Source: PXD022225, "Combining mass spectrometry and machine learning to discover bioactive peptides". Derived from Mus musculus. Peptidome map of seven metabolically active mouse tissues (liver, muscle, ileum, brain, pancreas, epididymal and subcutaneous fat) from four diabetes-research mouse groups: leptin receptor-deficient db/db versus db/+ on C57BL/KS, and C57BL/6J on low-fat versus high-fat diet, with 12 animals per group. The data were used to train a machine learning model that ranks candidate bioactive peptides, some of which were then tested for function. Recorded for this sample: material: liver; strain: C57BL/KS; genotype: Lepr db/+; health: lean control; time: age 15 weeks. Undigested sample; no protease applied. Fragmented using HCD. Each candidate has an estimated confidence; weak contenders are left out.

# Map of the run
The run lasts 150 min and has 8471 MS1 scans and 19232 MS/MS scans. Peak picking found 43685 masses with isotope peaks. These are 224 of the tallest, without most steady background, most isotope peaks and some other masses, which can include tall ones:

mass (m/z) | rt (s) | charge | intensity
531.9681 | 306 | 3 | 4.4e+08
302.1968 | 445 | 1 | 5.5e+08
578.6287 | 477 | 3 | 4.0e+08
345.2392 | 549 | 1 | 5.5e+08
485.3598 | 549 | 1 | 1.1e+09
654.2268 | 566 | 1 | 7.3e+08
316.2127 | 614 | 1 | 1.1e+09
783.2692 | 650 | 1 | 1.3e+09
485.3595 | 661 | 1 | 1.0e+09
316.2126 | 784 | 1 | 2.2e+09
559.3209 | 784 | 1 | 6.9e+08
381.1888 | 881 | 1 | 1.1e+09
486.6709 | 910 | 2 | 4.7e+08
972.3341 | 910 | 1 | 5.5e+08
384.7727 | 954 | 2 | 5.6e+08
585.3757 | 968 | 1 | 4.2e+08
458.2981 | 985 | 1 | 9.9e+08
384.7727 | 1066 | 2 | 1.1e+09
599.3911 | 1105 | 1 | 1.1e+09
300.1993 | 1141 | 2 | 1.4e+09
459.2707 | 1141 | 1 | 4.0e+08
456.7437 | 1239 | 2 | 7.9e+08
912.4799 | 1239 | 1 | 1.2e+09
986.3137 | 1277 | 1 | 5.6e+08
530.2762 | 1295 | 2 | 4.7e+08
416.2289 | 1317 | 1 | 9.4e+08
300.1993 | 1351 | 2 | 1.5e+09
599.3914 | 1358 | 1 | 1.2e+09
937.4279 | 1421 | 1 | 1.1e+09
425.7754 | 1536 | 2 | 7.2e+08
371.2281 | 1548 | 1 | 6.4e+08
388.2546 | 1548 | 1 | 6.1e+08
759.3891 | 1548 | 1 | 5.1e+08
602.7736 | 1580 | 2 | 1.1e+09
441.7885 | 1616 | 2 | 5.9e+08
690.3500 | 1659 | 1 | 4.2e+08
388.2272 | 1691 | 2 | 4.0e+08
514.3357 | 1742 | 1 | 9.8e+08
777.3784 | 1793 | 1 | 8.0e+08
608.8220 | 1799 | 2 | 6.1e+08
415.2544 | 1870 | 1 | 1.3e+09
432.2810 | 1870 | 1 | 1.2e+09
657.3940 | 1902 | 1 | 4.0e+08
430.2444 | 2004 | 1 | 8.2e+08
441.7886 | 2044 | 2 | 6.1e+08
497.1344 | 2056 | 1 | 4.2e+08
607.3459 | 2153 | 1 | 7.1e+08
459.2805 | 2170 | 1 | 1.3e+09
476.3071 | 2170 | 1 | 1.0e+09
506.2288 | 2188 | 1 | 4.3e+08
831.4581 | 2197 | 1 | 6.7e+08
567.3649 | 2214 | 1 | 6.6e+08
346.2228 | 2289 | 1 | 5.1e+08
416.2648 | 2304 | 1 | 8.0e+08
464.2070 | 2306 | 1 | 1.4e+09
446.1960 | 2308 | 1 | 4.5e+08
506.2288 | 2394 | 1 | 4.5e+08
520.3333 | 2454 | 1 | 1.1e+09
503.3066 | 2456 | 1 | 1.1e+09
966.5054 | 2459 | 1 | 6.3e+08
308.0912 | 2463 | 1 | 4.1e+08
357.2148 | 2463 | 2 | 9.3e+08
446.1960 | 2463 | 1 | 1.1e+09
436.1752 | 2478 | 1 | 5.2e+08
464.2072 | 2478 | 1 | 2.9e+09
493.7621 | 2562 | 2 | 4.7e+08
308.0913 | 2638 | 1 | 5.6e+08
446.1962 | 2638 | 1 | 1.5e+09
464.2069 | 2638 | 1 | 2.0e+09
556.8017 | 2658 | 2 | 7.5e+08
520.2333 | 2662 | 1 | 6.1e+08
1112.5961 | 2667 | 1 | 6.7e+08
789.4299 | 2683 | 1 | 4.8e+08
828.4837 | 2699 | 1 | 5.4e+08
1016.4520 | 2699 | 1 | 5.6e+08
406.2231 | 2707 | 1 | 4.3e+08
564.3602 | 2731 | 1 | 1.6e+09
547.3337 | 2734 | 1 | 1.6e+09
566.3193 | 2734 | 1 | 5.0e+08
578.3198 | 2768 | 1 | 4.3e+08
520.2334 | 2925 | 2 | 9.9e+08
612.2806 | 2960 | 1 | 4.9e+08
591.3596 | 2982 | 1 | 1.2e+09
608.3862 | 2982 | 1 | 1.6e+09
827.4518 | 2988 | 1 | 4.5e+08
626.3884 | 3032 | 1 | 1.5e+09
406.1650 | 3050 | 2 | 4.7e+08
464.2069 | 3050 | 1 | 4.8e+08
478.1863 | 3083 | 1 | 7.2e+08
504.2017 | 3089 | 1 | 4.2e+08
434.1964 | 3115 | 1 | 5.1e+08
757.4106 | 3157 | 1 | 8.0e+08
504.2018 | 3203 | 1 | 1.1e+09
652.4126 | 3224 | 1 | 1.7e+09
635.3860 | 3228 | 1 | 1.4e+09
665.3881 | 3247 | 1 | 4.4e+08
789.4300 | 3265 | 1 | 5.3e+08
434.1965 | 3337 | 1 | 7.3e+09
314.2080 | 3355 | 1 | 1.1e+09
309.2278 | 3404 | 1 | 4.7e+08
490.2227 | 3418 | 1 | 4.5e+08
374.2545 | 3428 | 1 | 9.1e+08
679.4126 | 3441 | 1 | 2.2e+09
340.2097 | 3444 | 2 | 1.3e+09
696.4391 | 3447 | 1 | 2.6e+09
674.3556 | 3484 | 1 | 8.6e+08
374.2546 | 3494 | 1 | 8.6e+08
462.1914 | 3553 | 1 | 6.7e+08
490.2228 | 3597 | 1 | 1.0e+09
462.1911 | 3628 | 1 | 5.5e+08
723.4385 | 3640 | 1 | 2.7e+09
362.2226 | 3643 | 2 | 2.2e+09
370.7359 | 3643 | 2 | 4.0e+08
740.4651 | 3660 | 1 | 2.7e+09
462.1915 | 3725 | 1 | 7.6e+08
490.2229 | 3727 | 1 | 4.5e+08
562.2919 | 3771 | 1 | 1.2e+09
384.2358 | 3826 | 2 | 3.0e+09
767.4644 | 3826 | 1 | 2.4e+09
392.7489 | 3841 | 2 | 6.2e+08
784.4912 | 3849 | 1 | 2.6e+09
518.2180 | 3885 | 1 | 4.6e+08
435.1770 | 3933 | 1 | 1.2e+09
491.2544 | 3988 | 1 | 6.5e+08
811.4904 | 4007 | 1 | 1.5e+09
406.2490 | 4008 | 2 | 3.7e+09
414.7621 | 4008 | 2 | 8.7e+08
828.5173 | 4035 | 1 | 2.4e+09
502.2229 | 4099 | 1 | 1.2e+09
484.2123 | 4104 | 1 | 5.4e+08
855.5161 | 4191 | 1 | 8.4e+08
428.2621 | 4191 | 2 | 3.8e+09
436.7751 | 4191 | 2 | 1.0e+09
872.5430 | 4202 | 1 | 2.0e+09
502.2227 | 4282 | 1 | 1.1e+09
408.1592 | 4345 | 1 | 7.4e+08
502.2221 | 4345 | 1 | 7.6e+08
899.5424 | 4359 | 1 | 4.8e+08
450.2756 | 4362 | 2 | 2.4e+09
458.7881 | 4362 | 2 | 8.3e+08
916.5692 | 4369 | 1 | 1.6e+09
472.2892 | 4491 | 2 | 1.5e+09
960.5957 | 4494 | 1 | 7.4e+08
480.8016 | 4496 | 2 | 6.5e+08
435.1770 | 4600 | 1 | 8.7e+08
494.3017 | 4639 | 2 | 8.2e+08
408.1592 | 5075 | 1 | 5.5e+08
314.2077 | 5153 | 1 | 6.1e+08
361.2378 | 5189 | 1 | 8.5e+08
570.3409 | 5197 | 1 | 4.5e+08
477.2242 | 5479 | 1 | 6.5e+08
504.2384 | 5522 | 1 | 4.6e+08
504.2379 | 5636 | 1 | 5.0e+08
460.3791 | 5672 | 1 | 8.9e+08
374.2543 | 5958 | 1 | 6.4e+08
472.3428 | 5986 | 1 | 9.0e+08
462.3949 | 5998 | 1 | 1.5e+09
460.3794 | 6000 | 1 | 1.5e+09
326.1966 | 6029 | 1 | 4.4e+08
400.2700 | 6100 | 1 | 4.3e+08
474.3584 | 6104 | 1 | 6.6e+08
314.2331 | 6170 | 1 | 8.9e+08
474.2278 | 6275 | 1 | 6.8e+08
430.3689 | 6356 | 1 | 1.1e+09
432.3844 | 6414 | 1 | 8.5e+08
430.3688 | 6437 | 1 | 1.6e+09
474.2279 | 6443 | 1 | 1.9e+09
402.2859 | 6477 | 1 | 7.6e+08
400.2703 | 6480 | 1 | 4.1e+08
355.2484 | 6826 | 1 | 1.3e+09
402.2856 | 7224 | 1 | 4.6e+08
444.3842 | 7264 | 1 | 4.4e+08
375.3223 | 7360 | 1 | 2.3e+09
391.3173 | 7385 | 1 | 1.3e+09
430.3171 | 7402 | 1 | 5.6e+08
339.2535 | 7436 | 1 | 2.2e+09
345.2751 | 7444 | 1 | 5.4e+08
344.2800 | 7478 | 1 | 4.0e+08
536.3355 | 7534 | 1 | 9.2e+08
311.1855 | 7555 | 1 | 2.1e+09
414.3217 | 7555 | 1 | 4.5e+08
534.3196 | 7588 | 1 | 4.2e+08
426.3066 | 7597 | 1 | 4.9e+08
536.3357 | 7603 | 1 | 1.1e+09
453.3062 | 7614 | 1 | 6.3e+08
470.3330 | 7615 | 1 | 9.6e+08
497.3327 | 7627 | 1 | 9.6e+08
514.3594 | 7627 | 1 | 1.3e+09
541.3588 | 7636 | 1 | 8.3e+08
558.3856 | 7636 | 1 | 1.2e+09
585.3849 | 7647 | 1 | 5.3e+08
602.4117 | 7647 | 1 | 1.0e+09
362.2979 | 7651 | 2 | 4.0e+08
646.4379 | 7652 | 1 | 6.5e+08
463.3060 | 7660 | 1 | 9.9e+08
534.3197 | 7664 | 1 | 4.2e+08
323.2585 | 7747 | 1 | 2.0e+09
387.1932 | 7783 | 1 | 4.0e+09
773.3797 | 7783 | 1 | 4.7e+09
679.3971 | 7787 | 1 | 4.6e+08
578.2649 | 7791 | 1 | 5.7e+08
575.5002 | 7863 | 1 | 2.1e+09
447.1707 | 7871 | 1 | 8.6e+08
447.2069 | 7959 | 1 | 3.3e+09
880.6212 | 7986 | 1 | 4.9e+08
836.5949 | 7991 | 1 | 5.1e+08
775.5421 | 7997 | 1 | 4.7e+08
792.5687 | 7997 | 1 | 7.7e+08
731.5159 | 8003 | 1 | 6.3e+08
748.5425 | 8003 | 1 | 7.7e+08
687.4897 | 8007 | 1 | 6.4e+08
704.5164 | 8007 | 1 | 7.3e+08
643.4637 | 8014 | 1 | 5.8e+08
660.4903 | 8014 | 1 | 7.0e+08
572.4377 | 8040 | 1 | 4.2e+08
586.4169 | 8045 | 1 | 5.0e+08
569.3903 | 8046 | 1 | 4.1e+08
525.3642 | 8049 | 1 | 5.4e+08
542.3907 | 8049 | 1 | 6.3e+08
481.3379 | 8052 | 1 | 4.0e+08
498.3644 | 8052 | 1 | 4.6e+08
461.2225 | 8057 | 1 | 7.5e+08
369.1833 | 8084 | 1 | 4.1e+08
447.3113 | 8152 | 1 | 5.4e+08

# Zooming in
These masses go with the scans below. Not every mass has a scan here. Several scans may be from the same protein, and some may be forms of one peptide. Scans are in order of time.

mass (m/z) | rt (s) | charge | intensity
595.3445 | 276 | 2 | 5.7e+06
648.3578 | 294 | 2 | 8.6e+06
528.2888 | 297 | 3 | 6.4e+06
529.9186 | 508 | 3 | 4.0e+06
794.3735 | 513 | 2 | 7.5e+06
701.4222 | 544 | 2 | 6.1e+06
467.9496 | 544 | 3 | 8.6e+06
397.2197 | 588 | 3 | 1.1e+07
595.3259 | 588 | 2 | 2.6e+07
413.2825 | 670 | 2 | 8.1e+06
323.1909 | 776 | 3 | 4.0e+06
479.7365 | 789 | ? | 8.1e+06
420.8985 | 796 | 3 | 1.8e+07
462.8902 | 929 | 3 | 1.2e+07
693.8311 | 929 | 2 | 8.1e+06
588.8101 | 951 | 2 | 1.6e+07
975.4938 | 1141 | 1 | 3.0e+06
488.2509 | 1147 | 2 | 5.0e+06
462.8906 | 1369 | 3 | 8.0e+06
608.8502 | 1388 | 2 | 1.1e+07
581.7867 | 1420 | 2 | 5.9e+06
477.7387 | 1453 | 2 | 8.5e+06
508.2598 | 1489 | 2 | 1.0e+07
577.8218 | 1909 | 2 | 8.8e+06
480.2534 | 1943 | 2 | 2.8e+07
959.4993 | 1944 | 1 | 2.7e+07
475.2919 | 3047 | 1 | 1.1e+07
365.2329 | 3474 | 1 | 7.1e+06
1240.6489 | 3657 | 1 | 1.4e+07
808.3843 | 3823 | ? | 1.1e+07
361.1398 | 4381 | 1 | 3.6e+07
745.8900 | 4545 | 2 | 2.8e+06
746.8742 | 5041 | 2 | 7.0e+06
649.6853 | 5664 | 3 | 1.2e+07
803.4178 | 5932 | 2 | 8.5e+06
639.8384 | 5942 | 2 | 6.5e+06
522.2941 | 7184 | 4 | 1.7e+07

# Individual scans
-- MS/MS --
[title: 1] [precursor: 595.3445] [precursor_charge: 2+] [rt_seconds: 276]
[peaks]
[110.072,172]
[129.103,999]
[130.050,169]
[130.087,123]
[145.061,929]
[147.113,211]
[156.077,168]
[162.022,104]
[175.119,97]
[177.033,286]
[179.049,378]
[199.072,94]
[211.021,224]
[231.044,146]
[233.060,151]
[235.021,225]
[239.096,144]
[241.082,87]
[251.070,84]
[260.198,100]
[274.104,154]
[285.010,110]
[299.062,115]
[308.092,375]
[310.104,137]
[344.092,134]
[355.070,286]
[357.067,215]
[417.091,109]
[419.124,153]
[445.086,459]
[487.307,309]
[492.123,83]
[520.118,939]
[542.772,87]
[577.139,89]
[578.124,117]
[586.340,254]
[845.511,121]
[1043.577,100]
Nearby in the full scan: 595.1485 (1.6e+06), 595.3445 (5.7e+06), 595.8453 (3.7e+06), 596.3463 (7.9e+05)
Annotation:
y1-H2O	129.103
y1-NH3	130.087
y1	147.113
b2-H2O	199.072
y2	260.198
y8^2+	487.307
precursor-H2O^2+	586.340
y7	845.511
b9	1043.577
Putative peptide: TDKEKAEKLK
Estimated confidence: high
From: Large ribosomal subunit protein eL38 (Rpl38, Q9JJI8)

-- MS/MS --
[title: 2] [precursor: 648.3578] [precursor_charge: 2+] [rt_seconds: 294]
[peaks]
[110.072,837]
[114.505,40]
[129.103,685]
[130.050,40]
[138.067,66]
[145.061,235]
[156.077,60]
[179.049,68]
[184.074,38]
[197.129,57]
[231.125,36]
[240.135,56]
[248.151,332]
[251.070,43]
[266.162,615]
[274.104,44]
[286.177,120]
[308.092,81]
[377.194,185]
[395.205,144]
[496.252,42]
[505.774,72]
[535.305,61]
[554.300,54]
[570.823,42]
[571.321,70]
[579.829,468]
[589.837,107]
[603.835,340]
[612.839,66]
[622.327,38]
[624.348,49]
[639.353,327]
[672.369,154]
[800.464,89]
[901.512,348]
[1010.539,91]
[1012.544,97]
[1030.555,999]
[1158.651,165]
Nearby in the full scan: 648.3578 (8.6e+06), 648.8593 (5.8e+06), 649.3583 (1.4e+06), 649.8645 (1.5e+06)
Annotation:
H immonium	110.072
int(PV)	197.129
b2-H2O	248.151
b2	266.162
y3	286.177
b3-H2O	377.194
b3	395.205
b4	496.252
b8^2+	505.774
b9^2+	554.300
y10-H2O^2+	570.823
y5	571.321
y10^2+	579.829
b10^2+	603.835
b5	624.348
precursor-H2O^2+	639.353
y6	672.369
y7	800.464
y8	901.512
b8	1010.539
y9-H2O	1012.544
y9	1030.555
y10	1158.651
Putative peptide: HKETKTREPVA
Estimated confidence: very high
From: TLC domain-containing protein 2 (Tlcd2, Q8VC26)

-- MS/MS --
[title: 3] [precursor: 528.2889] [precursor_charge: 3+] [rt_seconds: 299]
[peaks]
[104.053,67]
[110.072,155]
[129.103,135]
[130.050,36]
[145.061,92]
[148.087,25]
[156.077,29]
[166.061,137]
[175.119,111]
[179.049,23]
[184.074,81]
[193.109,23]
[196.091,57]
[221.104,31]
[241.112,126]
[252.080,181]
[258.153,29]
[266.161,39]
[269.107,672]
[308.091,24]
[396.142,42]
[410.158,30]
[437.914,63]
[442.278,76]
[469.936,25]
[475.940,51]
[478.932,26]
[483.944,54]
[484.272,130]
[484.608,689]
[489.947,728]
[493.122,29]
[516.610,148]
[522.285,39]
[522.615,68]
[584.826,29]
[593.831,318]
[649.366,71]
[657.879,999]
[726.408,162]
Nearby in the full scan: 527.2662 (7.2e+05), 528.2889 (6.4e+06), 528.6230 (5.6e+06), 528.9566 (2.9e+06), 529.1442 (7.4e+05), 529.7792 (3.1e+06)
Annotation:
M immonium	104.053
H immonium	110.072
y1	175.119
a2	241.112
int(HK)	266.161
b2	269.107
y4	442.278
y12^3+	484.608
precursor-H2O^3+	522.285
precursor-NH3^3+	522.615
y10-H2O^2+	584.826
y10^2+	593.831
y11-NH3^2+	649.366
y11^2+	657.879
y12^2+	726.408
Putative peptide: MHKETKTREPVAR
Estimated confidence: high
From: TLC domain-containing protein 2 (Tlcd2, Q8VC26)

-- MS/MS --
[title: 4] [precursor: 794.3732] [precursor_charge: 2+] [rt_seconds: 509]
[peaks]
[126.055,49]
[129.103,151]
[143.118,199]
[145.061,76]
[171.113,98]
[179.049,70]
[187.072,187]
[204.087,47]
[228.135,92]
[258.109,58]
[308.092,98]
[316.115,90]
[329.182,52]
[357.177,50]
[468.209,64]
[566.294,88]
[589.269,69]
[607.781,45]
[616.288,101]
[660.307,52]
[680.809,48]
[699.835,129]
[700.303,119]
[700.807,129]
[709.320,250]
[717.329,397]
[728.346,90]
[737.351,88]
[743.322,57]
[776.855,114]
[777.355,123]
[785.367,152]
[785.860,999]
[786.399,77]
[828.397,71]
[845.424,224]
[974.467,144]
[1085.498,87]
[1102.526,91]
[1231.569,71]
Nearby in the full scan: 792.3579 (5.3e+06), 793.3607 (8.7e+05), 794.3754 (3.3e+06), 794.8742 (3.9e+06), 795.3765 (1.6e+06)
Annotation:
a2	143.118
b2	171.113
int(GE)	187.072
b3	228.135
int(EQ)	258.109
int(GEE)	316.115
a4	329.182
b4	357.177
b5-H2O	468.209
y6	589.269
y12-NH3^2+	607.781
y12^2+	616.288
y7	660.307
y13^2+	680.809
b14^2+	699.835
y8-NH3	700.303
y14-NH3^2+	700.807
y14^2+	709.320
y8	717.329
b15^2+	728.346
b7	743.322
precursor-H2O^2+	785.367
precursor-NH3^2+	785.860
y9-NH3	828.397
y9	845.424
y10	974.467
y11-NH3	1085.498
y11	1102.526
y12	1231.569
Putative peptide: GLGEEQEKGARGGEGN
Estimated confidence: very high
From: Sterol O-acyltransferase 2 (Soat2, O88908)

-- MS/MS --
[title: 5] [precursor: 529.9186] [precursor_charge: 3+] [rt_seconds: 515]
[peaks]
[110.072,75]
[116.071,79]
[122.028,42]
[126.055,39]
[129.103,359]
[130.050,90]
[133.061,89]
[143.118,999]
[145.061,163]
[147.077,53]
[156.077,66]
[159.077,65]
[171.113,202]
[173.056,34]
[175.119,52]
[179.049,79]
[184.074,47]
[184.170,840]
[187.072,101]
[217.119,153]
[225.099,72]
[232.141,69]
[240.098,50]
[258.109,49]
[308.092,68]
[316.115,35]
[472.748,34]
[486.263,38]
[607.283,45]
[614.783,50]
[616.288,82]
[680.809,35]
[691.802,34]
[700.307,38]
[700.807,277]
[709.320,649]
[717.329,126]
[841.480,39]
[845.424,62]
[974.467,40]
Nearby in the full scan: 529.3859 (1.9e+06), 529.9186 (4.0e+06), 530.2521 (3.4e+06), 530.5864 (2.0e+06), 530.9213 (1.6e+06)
The same neutral mass as scan 4, in a different charge state and at about the same time. Recurring here: that scan's b2, y8, y9, y10, y12^2+, y13^2+ and y14^2+.
Annotation:
y1	133.061
a2	143.118
int(GE-CO)	159.077
b2	171.113
y2-NH3	173.056
int(GE)	187.072
int(EQ-H2O)	240.098
int(EQ)	258.109
int(GEE)	316.115
y12-H2O^2+	607.283
y12^2+	616.288
y13^2+	680.809
y8-NH3	700.307
y14-NH3^2+	700.807
y14^2+	709.320
y8	717.329
y9	845.424
y10	974.467
Putative peptide: GLGEEQEKGARGGEGN
Estimated confidence: high
From: Sterol O-acyltransferase 2 (Soat2, O88908)

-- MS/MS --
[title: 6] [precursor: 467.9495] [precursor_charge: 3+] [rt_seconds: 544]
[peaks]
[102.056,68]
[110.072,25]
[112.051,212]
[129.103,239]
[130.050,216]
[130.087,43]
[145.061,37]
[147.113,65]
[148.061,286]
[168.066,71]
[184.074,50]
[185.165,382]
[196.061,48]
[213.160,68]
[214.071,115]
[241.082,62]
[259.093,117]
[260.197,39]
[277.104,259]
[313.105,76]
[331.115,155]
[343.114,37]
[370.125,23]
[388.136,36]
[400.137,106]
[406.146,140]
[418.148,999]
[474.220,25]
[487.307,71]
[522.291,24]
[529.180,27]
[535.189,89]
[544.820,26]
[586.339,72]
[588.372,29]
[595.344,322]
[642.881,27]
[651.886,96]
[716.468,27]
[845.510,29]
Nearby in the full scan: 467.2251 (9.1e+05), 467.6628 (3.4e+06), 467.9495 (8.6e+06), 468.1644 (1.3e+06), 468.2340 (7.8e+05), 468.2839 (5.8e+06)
Relative to scan 1, this peptide measures about 212.15 Da heavier. Recurring here: scan 1's y1, y2, y7 and y8^2+.
Annotation:
E immonium	102.056
y1-H2O	129.103
y1-NH3	130.087
y1	147.113
a2	185.165
b2	213.160
y2	260.197
int(TDKE)	474.220
y8^2+	487.307
y9^2+	544.820
y10-H2O^2+	586.339
y5	588.372
y10^2+	595.344
y11-H2O^2+	642.881
y11^2+	651.886
y6	716.468
y7	845.510
Putative peptide: VITDKEKAEKLK
Estimated confidence: very high
From: Large ribosomal subunit protein eL38 (Rpl38, Q9JJI8)

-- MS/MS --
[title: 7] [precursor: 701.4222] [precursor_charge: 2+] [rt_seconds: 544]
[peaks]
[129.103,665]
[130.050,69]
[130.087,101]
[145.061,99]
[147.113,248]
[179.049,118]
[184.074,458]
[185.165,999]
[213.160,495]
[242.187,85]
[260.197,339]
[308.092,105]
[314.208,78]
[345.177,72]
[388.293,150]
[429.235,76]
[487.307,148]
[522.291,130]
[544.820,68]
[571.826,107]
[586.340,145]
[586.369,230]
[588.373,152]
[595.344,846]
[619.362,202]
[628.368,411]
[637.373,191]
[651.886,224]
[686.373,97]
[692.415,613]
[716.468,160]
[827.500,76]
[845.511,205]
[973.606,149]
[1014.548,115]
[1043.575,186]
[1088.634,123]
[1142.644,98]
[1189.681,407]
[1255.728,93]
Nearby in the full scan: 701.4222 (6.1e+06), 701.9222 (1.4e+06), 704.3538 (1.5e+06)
The same neutral mass as scan 6, at another charge and at about the same time. Recurring here: scan 6's y2, y5, y6, y7, y8^2+, y9^2+, y10^2+ and y11^2+.
Annotation:
y1-H2O	129.103
y1-NH3	130.087
y1	147.113
a2	185.165
b2	213.160
y2-H2O	242.187
y2	260.197
b3	314.208
int(TDK)	345.177
y3	388.293
b4	429.235
y8^2+	487.307
y9^2+	544.820
b10^2+	571.826
y10-H2O^2+	586.340
y5	588.373
y10^2+	595.344
b11-H2O^2+	619.362
b11^2+	628.368
y11^2+	651.886
b6	686.373
precursor-H2O^2+	692.415
y6	716.468
y7-H2O	827.500
y7	845.511
y8	973.606
b9	1014.548
y9	1088.634
b10	1142.644
y10	1189.681
b11	1255.728
Putative peptide: VITDKEKAEKLK
Estimated confidence: very high
From: Large ribosomal subunit protein eL38 (Rpl38, Q9JJI8)

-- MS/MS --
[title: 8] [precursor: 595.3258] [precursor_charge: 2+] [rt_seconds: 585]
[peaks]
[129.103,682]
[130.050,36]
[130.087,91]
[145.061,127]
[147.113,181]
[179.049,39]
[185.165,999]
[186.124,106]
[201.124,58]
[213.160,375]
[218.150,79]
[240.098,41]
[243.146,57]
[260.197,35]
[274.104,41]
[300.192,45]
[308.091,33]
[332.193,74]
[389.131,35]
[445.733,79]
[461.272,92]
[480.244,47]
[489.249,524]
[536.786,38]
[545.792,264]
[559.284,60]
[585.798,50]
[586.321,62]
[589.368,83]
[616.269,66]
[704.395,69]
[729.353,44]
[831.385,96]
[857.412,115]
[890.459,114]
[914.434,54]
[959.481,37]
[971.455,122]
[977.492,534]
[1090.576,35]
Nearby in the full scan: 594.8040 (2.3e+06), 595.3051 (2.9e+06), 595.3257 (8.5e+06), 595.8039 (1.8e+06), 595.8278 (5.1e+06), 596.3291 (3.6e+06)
Annotation:
y1-H2O	129.103
y1-NH3	130.087
int(SG)	145.061
y1	147.113
a2	185.165
int(LS)	201.124
b2	213.160
y2	260.197
int(SGE)	274.104
b3	300.192
int(SGED)	389.131
y8^2+	445.733
y4	461.272
y9-H2O^2+	480.244
y9^2+	489.249
y10-H2O^2+	536.786
y10^2+	545.792
precursor-H2O^2+	586.321
y5	589.368
y6	704.395
y8	890.459
y9-H2O	959.481
y9	977.492
y10	1090.576
Putative peptide: VLSGEDKSNIK
Estimated confidence: very high
From: Hemoglobin subunit alpha (Hba, P01942) (or a close relative)

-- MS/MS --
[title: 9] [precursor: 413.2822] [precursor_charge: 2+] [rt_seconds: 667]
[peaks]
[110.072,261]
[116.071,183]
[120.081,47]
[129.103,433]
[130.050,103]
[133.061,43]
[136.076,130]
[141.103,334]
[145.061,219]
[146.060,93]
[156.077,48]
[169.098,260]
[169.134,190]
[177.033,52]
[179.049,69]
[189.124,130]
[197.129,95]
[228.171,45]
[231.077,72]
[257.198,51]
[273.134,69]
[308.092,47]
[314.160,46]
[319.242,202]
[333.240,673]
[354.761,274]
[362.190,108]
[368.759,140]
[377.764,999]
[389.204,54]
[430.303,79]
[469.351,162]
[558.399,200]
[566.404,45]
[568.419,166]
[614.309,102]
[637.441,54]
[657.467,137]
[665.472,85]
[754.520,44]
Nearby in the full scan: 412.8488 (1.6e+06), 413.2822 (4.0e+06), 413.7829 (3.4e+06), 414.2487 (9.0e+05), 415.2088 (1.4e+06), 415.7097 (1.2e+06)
Annotation:
a2	141.103
b2	169.098
y2	189.124
b7^2+	368.759
y7^2+	377.764
y4	430.303
int(VKKL)	469.351
y5	558.399
int(PVKKL)	566.404
b6	637.441
y6	657.467
int(PVKKLV)	665.472
y7	754.520
Putative peptide: APVKKLVA
Estimated confidence: very high
From: Large ribosomal subunit protein eL22 (Rpl22, P67984)

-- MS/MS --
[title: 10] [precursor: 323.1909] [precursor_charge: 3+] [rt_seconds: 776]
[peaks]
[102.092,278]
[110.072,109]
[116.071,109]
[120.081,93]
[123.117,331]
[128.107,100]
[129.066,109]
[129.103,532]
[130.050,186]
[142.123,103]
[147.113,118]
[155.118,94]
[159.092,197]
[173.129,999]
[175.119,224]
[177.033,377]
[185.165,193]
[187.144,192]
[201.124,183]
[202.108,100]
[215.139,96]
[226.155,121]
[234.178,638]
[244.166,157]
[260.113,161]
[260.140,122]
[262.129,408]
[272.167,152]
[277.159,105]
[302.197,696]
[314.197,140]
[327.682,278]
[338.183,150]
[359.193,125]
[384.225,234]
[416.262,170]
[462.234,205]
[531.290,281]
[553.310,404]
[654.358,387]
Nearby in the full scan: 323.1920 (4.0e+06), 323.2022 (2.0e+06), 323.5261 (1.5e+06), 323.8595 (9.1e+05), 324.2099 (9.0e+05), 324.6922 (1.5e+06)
Annotation:
a2	173.129
y1	175.119
b2	201.124
y4^2+	277.159
y5^2+	327.682
y2	338.183
y6^2+	384.225
y4	553.310
y5	654.358
Putative peptide: TVLTSKYR
Estimated confidence: very high
From: Hemoglobin subunit alpha (Hba, P01942) (or a close relative)

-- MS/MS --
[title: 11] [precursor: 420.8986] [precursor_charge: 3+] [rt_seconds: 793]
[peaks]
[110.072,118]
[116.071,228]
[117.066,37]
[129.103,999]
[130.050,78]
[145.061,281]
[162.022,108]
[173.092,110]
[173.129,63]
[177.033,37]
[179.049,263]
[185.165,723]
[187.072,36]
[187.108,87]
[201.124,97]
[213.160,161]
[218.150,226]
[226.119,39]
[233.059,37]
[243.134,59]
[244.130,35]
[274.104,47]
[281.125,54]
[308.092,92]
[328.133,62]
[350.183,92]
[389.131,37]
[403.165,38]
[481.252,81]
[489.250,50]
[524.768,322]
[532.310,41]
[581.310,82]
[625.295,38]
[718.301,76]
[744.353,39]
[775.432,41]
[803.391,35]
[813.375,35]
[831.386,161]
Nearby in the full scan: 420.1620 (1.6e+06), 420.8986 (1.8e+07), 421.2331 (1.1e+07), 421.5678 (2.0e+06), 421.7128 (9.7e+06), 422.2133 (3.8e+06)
Against scan 8, the neutral mass is about 71.04 Da heavier. The peaks in common include that scan's b2. Moved by the same mass, divided by the ion's charge: scan 8's y1 to 218.150 (y2 here), y4 to 532.310 (y5 here), y6 to 775.432 (y7 here), y8^2+ to 481.252 (y9^2+ here), y9^2+ to 524.768 (y10^2+ here).
Annotation:
a2	185.165
y2-NH3	201.124
b2	213.160
y2	218.150
int(SGE)	274.104
y10^3+	350.183
int(SGED)	389.131
y9^2+	481.252
y10^2+	524.768
y5	532.310
y11^2+	581.310
y7	775.432
Putative peptide: VLSGEDKSNIKA
Estimated confidence: very high
From: Hemoglobin subunit alpha (Hba, P01942) (or a close relative)

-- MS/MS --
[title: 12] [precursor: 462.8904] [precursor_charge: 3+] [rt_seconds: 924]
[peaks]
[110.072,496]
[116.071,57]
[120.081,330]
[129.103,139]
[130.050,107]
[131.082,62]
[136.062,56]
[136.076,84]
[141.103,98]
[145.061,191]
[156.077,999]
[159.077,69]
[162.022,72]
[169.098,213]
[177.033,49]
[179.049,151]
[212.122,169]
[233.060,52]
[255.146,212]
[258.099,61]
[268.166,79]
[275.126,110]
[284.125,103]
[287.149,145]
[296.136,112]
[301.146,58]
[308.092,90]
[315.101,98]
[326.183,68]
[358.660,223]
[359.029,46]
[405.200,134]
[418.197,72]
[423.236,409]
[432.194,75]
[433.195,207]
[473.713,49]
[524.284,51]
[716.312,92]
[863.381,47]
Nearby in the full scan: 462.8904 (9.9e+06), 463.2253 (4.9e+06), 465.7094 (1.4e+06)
Annotation:
H immonium	110.072
F immonium	120.081
a2	131.082
int(PA-CO)	141.103
y1	156.077
b2	159.077
int(PA)	169.098
y4^2+	212.122
y2	255.146
int(PAV)	268.166
int(HH)	275.126
int(PAD)	284.125
b3	296.136
b6^2+	301.146
y3	326.183
b7^2+	358.660
a4	405.200
y4	423.236
b8^2+	432.194
b4	433.195
b9-H2O^2+	473.713
y5	524.284
b7	716.312
b8	863.381
Putative peptide: ASHHPADFTPAVH
Estimated confidence: very high
From: Hemoglobin subunit alpha (Hba, P01942) (or a close relative)

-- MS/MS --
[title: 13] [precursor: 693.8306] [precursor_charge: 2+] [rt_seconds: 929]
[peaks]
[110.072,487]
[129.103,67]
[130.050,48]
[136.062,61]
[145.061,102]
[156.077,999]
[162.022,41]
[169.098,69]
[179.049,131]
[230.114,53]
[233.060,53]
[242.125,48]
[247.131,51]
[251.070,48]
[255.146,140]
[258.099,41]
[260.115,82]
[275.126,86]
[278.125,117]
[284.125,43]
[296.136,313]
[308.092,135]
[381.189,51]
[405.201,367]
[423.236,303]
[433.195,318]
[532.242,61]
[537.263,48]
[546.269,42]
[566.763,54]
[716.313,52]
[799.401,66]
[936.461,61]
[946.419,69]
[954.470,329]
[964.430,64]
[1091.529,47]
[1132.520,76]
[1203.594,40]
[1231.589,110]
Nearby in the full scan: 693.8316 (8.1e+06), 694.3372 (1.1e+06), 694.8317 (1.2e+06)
Same neutral mass as scan 12, in a different charge state and at about the same time. The peaks in common include that scan's b3, b4, b7, y1, y2 and y4.
Annotation:
H immonium	110.072
y1	156.077
int(PA)	169.098
int(HH-CO)	247.131
y2	255.146
int(HH)	275.126
b3-H2O	278.125
int(PAD)	284.125
b3	296.136
a4	405.201
y4	423.236
b4	433.195
int(PADFT)	532.242
y10-H2O^2+	537.263
y10^2+	546.269
b11^2+	566.763
b7	716.313
y9-H2O	936.461
b9-H2O	946.419
y9	954.470
b9	964.430
y10	1091.529
b11	1132.520
a12	1203.594
b12	1231.589
Putative peptide: ASHHPADFTPAVH
Estimated confidence: very high
From: Hemoglobin subunit alpha (Hba, P01942) (or a close relative)

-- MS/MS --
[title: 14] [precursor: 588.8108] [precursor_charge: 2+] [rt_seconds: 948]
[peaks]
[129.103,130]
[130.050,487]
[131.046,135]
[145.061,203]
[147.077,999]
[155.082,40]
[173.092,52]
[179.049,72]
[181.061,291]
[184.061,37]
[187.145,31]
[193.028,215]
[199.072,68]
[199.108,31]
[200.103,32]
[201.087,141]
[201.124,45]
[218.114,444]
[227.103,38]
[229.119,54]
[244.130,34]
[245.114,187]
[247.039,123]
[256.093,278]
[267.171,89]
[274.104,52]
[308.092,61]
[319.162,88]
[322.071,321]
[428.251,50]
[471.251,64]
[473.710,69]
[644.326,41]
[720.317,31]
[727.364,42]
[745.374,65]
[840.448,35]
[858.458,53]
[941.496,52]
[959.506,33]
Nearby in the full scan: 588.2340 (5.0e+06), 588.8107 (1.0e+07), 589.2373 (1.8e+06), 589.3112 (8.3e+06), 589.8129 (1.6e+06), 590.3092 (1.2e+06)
Annotation:
y1-NH3	130.050
y1	147.077
int(TA-H2O)	155.082
int(TA)	173.092
y2-H2O	200.103
y2-NH3	201.087
a2	201.124
y2	218.114
b2	229.119
int(DK)	244.130
y3	319.162
b4	428.251
b9-H2O^2+	471.251
b6	644.326
b7-H2O	727.364
b7	745.374
b8-H2O	840.448
b8	858.458
b9-H2O	941.496
b9	959.506
Putative peptide: IDKASETLTAQ
Estimated confidence: very high
From: Apolipoprotein A-I (Apoa1, Q00623)

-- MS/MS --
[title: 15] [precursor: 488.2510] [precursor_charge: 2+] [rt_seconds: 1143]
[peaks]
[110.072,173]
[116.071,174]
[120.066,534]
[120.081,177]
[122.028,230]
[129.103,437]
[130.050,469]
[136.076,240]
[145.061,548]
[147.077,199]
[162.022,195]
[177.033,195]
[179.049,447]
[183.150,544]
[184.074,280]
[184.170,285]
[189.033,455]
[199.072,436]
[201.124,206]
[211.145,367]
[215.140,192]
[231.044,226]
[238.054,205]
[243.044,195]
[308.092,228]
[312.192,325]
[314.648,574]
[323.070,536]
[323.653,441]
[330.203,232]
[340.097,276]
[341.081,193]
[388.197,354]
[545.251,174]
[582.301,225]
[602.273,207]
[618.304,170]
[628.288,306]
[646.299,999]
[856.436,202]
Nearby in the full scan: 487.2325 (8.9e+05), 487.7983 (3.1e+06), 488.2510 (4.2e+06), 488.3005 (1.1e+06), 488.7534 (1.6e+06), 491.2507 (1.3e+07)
Annotation:
y1	120.066
y2-H2O	215.140
y3-H2O	312.192
b5-H2O^2+	314.648
b5^2+	323.653
y3	330.203
b4	545.251
b5-CH4SO	582.301
a5	618.304
b5-H2O	628.288
b5	646.299
b7	856.436
Putative peptide: [Acetyl]-AM[Oxidation]RQTPLT
Estimated confidence: high
From: Serine-threonine kinase receptor-associated protein (Strap, Q9Z1Z2)

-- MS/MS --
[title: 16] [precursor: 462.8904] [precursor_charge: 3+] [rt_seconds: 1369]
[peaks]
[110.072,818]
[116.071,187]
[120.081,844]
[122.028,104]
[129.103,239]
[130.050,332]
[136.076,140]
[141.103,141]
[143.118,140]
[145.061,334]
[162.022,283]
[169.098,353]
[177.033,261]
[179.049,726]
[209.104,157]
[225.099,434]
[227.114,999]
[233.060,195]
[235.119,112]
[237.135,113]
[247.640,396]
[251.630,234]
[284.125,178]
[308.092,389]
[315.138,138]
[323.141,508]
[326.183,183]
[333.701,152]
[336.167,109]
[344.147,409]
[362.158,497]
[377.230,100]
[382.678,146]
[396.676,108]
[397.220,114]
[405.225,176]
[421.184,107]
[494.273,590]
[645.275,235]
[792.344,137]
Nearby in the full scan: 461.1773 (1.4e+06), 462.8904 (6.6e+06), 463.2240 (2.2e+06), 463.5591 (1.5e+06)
Annotation:
H immonium	110.072
F immonium	120.081
int(PA-CO)	141.103
int(PA)	169.098
y2-H2O	209.104
b2	225.099
y2	227.114
int(HP)	235.119
int(VH)	237.135
y5^2+	247.640
int(PAD)	284.125
b6^2+	323.141
y3	326.183
b3-H2O	344.147
b3	362.158
b7^2+	396.676
y4	397.220
int(PAVH)	405.225
int(HPAD)	421.184
y5	494.273
b6	645.275
b7	792.344
Putative peptide: SHHPADFTPAVHA
Estimated confidence: very high
From: Hemoglobin subunit alpha (Hba, P01942) (or a close relative)

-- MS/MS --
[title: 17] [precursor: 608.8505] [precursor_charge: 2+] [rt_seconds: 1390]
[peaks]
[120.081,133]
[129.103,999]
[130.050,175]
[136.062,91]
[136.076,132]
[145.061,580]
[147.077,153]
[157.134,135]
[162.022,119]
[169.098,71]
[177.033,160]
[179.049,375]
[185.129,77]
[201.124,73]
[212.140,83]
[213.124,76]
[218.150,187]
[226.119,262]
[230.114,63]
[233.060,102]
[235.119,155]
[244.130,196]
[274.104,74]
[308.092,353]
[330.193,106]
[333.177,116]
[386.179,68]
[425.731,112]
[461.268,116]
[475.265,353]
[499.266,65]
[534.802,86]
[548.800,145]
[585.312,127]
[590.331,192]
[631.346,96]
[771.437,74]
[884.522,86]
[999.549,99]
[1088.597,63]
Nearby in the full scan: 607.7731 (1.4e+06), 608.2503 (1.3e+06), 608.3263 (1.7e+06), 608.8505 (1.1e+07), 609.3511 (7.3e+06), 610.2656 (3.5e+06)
Annotation:
y2-NH3	201.124
b2-H2O	212.140
b2-NH3	213.124
y2	218.150
y3	333.177
b7	771.437
b8	884.522
b9	999.549
y10	1088.597
Putative peptide: KTQVQSVIDKA
Estimated confidence: high
From: Apolipoprotein A-I (Apoa1, Q00623)

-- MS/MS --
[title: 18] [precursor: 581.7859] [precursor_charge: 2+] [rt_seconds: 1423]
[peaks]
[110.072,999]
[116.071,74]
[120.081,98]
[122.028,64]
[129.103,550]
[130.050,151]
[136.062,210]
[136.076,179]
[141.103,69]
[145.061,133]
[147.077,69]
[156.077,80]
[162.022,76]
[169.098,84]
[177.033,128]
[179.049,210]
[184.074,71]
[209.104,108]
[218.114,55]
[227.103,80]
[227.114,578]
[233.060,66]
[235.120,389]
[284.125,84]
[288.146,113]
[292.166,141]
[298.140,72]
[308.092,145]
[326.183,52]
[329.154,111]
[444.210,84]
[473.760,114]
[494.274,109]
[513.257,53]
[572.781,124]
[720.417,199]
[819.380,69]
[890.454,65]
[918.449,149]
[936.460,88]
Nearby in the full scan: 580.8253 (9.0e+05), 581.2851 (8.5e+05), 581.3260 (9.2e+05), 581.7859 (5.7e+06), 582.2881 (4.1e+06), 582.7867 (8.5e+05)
Relative to scan 16, the neutral mass is about 224.09 Da lighter. The peaks in common include that scan's y2, y3 and y5.
Annotation:
H immonium	110.072
F immonium	120.081
int(PA-CO)	141.103
int(PA)	169.098
y2-H2O	209.104
y2	227.114
b2	235.120
int(PAD)	284.125
b3-H2O	288.146
y3	326.183
y5	494.274
y10^2+	513.257
precursor-H2O^2+	572.781
b8-H2O	819.380
b9-H2O	918.449
b9	936.460
Putative peptide: HPADFTPAVHA
Estimated confidence: very high
From: Hemoglobin subunit alpha (Hba, P01942) (or a close relative)

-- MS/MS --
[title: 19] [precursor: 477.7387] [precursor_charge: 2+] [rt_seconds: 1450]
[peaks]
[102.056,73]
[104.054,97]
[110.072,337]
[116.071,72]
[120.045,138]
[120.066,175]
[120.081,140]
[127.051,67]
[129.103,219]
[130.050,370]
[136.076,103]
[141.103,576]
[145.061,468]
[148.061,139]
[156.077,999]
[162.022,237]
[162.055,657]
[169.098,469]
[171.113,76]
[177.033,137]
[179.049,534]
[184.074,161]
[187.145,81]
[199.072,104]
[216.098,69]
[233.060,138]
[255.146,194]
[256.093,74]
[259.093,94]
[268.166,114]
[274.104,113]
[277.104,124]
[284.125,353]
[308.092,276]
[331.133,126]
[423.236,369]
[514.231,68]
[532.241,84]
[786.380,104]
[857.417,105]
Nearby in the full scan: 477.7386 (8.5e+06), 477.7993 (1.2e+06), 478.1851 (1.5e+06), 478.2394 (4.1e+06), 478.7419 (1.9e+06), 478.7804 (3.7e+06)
Compared with scan 13, the neutral mass is about 432.18 Da lighter. The peaks in common include scan 13's y1, y2 and y4. Shifted by that mass: scan 13's b7 to 284.125 (b3 here), b9 to 532.241 (b5 here).
Annotation:
H immonium	110.072
F immonium	120.081
a2	141.103
y1	156.077
b2	169.098
int(AV)	171.113
y2	255.146
int(PAV)	268.166
b3	284.125
y4	423.236
b5-H2O	514.231
b5	532.241
y7	786.380
y8	857.417
Putative peptide: PADFTPAVH
Estimated confidence: very high
From: Hemoglobin subunit alpha (Hba, P01942) (or a close relative)

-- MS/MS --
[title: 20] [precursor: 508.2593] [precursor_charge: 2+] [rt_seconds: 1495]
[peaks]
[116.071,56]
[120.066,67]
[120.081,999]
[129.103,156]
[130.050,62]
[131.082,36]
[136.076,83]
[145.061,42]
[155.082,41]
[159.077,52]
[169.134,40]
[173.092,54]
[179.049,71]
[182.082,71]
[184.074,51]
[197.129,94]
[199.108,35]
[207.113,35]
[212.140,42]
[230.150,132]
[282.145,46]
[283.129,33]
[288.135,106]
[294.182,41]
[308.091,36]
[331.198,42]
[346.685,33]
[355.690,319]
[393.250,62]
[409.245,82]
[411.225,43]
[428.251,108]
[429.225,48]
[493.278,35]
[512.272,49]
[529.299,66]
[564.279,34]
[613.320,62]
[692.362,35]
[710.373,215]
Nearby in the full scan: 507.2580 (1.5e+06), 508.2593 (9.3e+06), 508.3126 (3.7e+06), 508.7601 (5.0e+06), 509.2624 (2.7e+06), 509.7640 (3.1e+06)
Annotation:
F immonium	120.081
a2	131.082
Y immonium	136.076
b2	159.077
y1	182.082
int(PT)	199.108
int(TK-H2O)	212.140
int(TK)	230.150
y2	283.129
b3-H2O	288.135
int(TTK)	331.198
y6-H2O^2+	346.685
y6^2+	355.690
y3	411.225
int(PTTK)	428.251
y7^2+	429.225
y4	512.272
int(PTTKT)	529.299
y5	613.320
y6-H2O	692.362
y6	710.373
Putative peptide: ASFPTTKTY
Estimated confidence: very high
From: Hemoglobin subunit alpha (Hba, P01942) (or a close relative)

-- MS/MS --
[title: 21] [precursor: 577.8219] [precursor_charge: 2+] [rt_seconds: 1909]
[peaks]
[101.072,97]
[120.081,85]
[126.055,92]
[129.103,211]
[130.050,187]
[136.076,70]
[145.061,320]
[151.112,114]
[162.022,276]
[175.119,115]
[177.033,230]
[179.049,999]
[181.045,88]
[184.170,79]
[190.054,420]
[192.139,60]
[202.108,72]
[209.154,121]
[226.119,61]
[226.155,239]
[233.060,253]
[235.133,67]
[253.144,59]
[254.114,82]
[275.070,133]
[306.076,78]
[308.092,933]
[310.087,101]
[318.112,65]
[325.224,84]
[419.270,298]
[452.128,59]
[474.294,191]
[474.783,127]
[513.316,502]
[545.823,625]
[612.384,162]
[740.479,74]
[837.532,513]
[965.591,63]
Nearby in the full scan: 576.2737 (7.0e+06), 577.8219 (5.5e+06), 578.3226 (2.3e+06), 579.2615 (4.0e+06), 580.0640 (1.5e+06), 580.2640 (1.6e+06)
Annotation:
Q immonium	101.072
y1	175.119
b1	190.054
b2-CH4SO	254.114
b2	318.112
int(PKV)	325.224
y7^2+	419.270
y8-NH3^2+	474.783
y4	513.316
precursor-CH4SO^2+	545.823
y5	612.384
y6	740.479
y7	837.532
y8	965.591
Putative peptide: [Acetyl]-M[Oxidation]QPKVPQLR
Estimated confidence: very high
From: Sterol O-acyltransferase 2 (Soat2, O88908)

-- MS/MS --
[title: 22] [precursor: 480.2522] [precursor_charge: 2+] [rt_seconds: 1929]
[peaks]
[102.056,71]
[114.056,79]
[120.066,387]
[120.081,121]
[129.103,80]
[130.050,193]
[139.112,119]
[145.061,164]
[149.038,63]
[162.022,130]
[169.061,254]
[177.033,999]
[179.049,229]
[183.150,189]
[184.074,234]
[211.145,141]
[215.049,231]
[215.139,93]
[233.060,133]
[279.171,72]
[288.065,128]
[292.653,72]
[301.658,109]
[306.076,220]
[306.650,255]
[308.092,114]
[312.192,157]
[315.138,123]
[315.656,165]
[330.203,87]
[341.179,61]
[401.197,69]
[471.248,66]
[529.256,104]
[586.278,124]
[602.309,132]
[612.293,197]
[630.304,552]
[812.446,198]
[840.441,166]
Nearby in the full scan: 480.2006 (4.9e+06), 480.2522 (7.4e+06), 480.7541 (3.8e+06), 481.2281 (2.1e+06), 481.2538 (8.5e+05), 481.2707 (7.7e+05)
Relative to scan 15, this peptide measures about 16.00 Da lighter. Recurring here: that scan's y1 and y3. Shifted by that mass, divided by the ion's charge: scan 15's b4 to 529.256, b5 to 630.304, b5^2+ to 315.656, b7 to 840.441.
Annotation:
y1-H2O	102.056
b1	114.056
y1	120.066
y2-H2O	215.139
b5-H2O^2+	306.650
y3-H2O	312.192
b5^2+	315.656
y3	330.203
b3	401.197
precursor-H2O^2+	471.248
b4	529.256
a5	602.309
b5-H2O	612.293
b5	630.304
a7	812.446
b7	840.441
Putative peptide: [Acetyl]-AMRQTPLT
Estimated confidence: very high
From: Serine-threonine kinase receptor-associated protein (Strap, Q9Z1Z2)

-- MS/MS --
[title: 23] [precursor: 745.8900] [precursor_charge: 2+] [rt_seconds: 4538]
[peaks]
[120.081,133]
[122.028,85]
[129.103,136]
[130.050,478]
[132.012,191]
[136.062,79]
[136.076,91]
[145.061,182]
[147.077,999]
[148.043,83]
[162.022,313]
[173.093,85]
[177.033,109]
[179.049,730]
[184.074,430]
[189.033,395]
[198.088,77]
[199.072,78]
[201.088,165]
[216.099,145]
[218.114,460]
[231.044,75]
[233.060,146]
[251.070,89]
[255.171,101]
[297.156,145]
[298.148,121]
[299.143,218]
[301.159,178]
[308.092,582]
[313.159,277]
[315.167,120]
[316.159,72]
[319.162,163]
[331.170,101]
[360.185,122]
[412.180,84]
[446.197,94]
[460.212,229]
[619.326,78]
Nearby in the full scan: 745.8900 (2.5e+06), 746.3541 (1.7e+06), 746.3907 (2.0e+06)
Compared with scan 14, this peptide measures about 314.16 Da heavier. The peaks in common include scan 14's y1, y2 and y3.
Annotation:
y1-NH3	130.050
y1	147.077
b2-H2O	198.088
b2-NH3	199.072
y2-NH3	201.088
b2	216.099
y2	218.114
b3-H2O	297.156
b3	315.167
y3	319.162
Putative peptide: QSVIDKASETLTAQ
Estimated confidence: high
From: Apolipoprotein A-I (Apoa1, Q00623)

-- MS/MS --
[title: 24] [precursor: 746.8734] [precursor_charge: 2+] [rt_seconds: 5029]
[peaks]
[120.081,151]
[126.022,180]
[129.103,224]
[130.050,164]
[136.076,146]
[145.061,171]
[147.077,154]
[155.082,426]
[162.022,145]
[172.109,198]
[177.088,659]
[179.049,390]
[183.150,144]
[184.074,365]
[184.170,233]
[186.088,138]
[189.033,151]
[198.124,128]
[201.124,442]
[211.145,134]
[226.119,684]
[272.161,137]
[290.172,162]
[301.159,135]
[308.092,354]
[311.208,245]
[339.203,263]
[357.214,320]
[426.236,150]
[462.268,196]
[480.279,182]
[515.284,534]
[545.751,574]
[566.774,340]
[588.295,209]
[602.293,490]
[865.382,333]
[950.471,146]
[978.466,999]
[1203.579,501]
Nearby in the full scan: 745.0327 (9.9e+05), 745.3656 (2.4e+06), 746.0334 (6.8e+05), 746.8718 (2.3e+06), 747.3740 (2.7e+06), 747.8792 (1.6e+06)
Annotation:
y2	177.088
b2	186.088
int(PGA)	226.119
y3-H2O	272.161
y3	290.172
int(LPGA)	339.203
int(PGALS)	426.236
y6	515.284
b12^2+	566.774
b13^2+	602.293
b9	865.382
a10	950.471
b10	978.466
b13	1203.579
Putative peptide: ANAAGHLDDLPGALSA
Estimated confidence: high
From: a variant or close relative of Hemoglobin subunit alpha (Hba, P01942)

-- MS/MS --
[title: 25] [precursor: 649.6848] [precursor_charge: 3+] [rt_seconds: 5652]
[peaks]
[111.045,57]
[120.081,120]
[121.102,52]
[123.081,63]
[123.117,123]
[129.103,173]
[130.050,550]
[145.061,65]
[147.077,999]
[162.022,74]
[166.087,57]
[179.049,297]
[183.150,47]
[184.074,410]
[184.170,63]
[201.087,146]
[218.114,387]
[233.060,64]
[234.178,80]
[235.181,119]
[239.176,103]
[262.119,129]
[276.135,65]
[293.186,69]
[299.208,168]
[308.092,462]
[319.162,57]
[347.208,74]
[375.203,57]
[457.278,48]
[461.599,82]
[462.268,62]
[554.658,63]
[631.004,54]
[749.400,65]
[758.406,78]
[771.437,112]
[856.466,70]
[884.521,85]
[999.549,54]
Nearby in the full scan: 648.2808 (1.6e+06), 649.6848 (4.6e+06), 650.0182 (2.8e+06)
Against scan 23, the neutral mass is about 456.27 Da heavier. Recurring here: scan 23's y1, y2 and y3. Shifted by that mass: that scan's b3 to 771.437 (b7 here).
Annotation:
y1-NH3	130.050
y1	147.077
y2-NH3	201.087
y2	218.114
y3	319.162
b4	457.278
b14-H2O^2+	749.400
b14^2+	758.406
b7	771.437
b16-H2O^2+	856.466
b8	884.521
b9	999.549
Putative peptide: KTQVQSVIDKASETLTAQ
Estimated confidence: high
From: Apolipoprotein A-I (Apoa1, Q00623)

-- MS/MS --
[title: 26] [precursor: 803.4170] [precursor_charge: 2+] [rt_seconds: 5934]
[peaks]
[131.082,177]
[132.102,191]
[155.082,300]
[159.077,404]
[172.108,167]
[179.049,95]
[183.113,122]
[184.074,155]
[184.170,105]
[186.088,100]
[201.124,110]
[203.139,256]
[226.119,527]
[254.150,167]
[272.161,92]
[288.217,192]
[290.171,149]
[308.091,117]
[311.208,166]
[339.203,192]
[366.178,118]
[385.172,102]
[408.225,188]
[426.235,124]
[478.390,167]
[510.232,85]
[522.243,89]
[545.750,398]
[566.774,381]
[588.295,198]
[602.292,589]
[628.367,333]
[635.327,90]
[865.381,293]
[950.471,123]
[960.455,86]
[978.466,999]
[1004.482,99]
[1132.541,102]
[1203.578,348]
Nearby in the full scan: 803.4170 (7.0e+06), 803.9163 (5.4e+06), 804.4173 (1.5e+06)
Compared with scan 24, this peptide measures about 113.09 Da heavier. Recurring here: scan 24's b2, b9, b10, b12^2+, b13 and b13^2+. Shifted by that mass: that scan's y2 to 290.171 (y3 here), y6 to 628.367 (y7 here).
Annotation:
int(SA-CO)	131.082
y1	132.102
int(PG)	155.082
int(SA)	159.077
int(LS-H2O)	183.113
b2	186.088
int(LS)	201.124
y2	203.139
int(PGA)	226.119
y3-H2O	272.161
y3	290.171
int(LPGA)	339.203
int(HLD)	366.178
int(PGALS)	426.235
b6	522.243
b12^2+	566.774
b13^2+	602.292
y7	628.367
b7	635.327
b9	865.381
a10	950.471
b10-H2O	960.455
b10	978.466
b12	1132.541
b13	1203.578
Putative peptide: ANAAGHLDDLPGALSAL
Estimated confidence: very high
From: a variant or close relative of Hemoglobin subunit alpha (Hba, P01942)

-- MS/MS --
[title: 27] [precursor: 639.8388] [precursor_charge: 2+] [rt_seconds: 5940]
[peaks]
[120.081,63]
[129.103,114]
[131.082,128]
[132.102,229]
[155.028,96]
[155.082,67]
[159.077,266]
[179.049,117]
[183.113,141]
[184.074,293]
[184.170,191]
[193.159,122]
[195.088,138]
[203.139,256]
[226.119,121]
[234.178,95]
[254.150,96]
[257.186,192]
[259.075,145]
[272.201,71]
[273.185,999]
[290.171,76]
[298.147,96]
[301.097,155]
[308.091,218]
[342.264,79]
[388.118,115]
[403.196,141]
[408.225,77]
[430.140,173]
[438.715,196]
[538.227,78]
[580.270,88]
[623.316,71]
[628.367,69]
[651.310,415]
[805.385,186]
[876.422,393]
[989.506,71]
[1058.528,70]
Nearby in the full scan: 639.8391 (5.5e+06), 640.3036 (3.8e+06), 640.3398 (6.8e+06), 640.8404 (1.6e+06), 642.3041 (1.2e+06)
Against scan 26, this peptide measures about 327.16 Da lighter. Recurring here: scan 26's y1, y2, y3 and y7. Moved by the same mass, divided by the ion's charge: scan 26's b6 to 195.088 (b2 here), b9 to 538.227 (b5 here), b10 to 651.310 (b6 here), b12 to 805.385 (b8 here), b12^2+ to 403.196 (b8^2+ here).
Annotation:
y1	132.102
b2	195.088
y2	203.139
int(PGA)	226.119
y3	290.171
b8^2+	403.196
b9^2+	438.715
b5	538.227
a6	623.316
y7	628.367
b6	651.310
b8	805.385
b9	876.422
b10	989.506
b11-H2O	1058.528
Putative peptide: GHLDDLPGALSAL
Estimated confidence: very high
From: Hemoglobin subunit alpha (Hba, P01942) (or a close relative)

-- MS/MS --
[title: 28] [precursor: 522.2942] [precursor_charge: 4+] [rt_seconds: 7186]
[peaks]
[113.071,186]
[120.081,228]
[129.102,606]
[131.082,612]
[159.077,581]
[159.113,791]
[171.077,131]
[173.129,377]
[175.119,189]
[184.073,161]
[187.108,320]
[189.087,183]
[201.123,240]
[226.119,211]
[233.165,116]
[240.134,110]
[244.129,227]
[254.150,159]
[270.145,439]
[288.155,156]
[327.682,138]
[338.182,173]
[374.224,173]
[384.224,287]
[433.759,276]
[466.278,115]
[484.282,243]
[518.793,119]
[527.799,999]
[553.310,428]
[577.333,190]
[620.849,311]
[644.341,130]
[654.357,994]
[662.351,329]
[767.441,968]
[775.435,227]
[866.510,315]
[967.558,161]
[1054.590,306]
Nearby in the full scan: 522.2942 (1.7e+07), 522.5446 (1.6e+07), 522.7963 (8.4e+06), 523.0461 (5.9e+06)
Annotation:
F immonium	120.081
a2	131.082
b2	159.077
int(SV-CO)	159.113
int(ST-H2O)	171.077
int(SL-CO)	173.129
y1	175.119
int(SV)	187.108
int(ST)	189.087
int(SL)	201.123
int(DK)	244.129
b3-H2O	254.150
int(VST-H2O)	270.145
int(VST)	288.155
y5^2+	327.682
y2	338.182
y6^2+	384.224
y7^2+	433.759
y3	466.278
y8^2+	484.282
y9-H2O^2+	518.793
y9^2+	527.799
y4	553.310
y10^2+	577.333
y11^2+	620.849
b6-H2O	644.341
y5	654.357
b6	662.351
y6	767.441
b7	775.435
y7	866.510
y8	967.558
y9	1054.590
Putative peptide: ASLDKFLASVSTVLTSKYR
Estimated confidence: low
Other candidates: ASLDKFIASVSTVLTSKYR - low
From: Hemoglobin subunit alpha (Hba, P01942) (or a close relative)

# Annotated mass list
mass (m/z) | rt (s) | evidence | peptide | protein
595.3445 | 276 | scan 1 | TDKEKAEKLK | Rpl38
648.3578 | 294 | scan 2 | HKETKTREPVA | Tlcd2
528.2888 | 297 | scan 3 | MHKETKTREPVAR | Tlcd2
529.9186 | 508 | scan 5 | GLGEEQEKGARGGEGN | Soat2
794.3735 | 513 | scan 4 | GLGEEQEKGARGGEGN | Soat2
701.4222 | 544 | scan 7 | VITDKEKAEKLK | Rpl38
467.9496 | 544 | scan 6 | VITDKEKAEKLK | Rpl38
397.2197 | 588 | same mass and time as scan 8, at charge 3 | VLSGEDKSNIK | Hba (or a close relative)
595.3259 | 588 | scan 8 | VLSGEDKSNIK | Hba (or a close relative)
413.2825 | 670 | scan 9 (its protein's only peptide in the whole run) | APVKKLVA | Rpl22 (rests on one peptide)
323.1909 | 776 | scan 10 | TVLTSKYR | Hba (or a close relative)
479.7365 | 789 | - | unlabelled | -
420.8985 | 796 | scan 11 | VLSGEDKSNIKA | Hba (or a close relative)
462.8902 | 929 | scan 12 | ASHHPADFTPAVH | Hba (or a close relative)
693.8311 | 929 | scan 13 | ASHHPADFTPAVH | Hba (or a close relative)
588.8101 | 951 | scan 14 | IDKASETLTAQ | Apoa1
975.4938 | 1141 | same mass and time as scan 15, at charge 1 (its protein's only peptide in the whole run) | [Acetyl]-AM[Oxidation]RQTPLT | Strap (rests on one peptide)
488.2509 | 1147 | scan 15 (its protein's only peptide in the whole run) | [Acetyl]-AM[Oxidation]RQTPLT | Strap (rests on one peptide)
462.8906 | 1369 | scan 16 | SHHPADFTPAVHA | Hba (or a close relative)
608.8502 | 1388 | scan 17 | KTQVQSVIDKA | Apoa1
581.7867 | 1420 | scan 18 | HPADFTPAVHA | Hba (or a close relative)
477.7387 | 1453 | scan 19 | PADFTPAVH | Hba (or a close relative)
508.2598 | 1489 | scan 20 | ASFPTTKTY | Hba (or a close relative)
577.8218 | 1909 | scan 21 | [Acetyl]-M[Oxidation]QPKVPQLR | Soat2
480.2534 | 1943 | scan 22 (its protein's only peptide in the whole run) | [Acetyl]-AMRQTPLT | Strap (rests on one peptide)
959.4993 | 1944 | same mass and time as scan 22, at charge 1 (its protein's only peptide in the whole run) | [Acetyl]-AMRQTPLT | Strap (rests on one peptide)
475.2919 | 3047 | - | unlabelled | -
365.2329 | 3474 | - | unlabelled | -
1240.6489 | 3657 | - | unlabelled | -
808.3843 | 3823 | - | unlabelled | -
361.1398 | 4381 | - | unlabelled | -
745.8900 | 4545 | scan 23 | QSVIDKASETLTAQ | Apoa1
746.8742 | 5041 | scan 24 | ANAAGHLDDLPGALSA | a variant or close relative of Hba
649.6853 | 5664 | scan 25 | KTQVQSVIDKASETLTAQ | Apoa1
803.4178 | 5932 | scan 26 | ANAAGHLDDLPGALSAL | a variant or close relative of Hba
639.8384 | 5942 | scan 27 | GHLDDLPGALSAL | Hba (or a close relative)
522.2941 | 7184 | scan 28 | ASLDKFLASVSTVLTSKYR (I or L uncertain) | Hba (or a close relative)

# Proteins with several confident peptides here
- Scans 1, 6 and 7: 2 peptides of Large ribosomal subunit protein eL38 (Rpl38, Q9JJI8). These scans cover residues 46-57 of its 70 residues.
- Scans 2 and 3: 2 peptides of TLC domain-containing protein 2 (Tlcd2, Q8VC26). These scans cover residues 236-248 of its 310 residues.
- Scans 4, 5 and 21: 2 peptides of Sterol O-acyltransferase 2 (Soat2, O88908). These scans cover residues 1-9 and 13-28 of its 525 residues.
- Scans 8, 10, 11, 12, 13, 16, 18, 19, 20, 24, 26, 27 and 28: 12 peptides of Hemoglobin subunit alpha (Hba, P01942) or of its close relatives.
- Scans 14, 17, 23 and 25: 4 peptides of Apolipoprotein A-I (Apoa1, Q00623). These scans cover residues 247-264 of its 264 residues.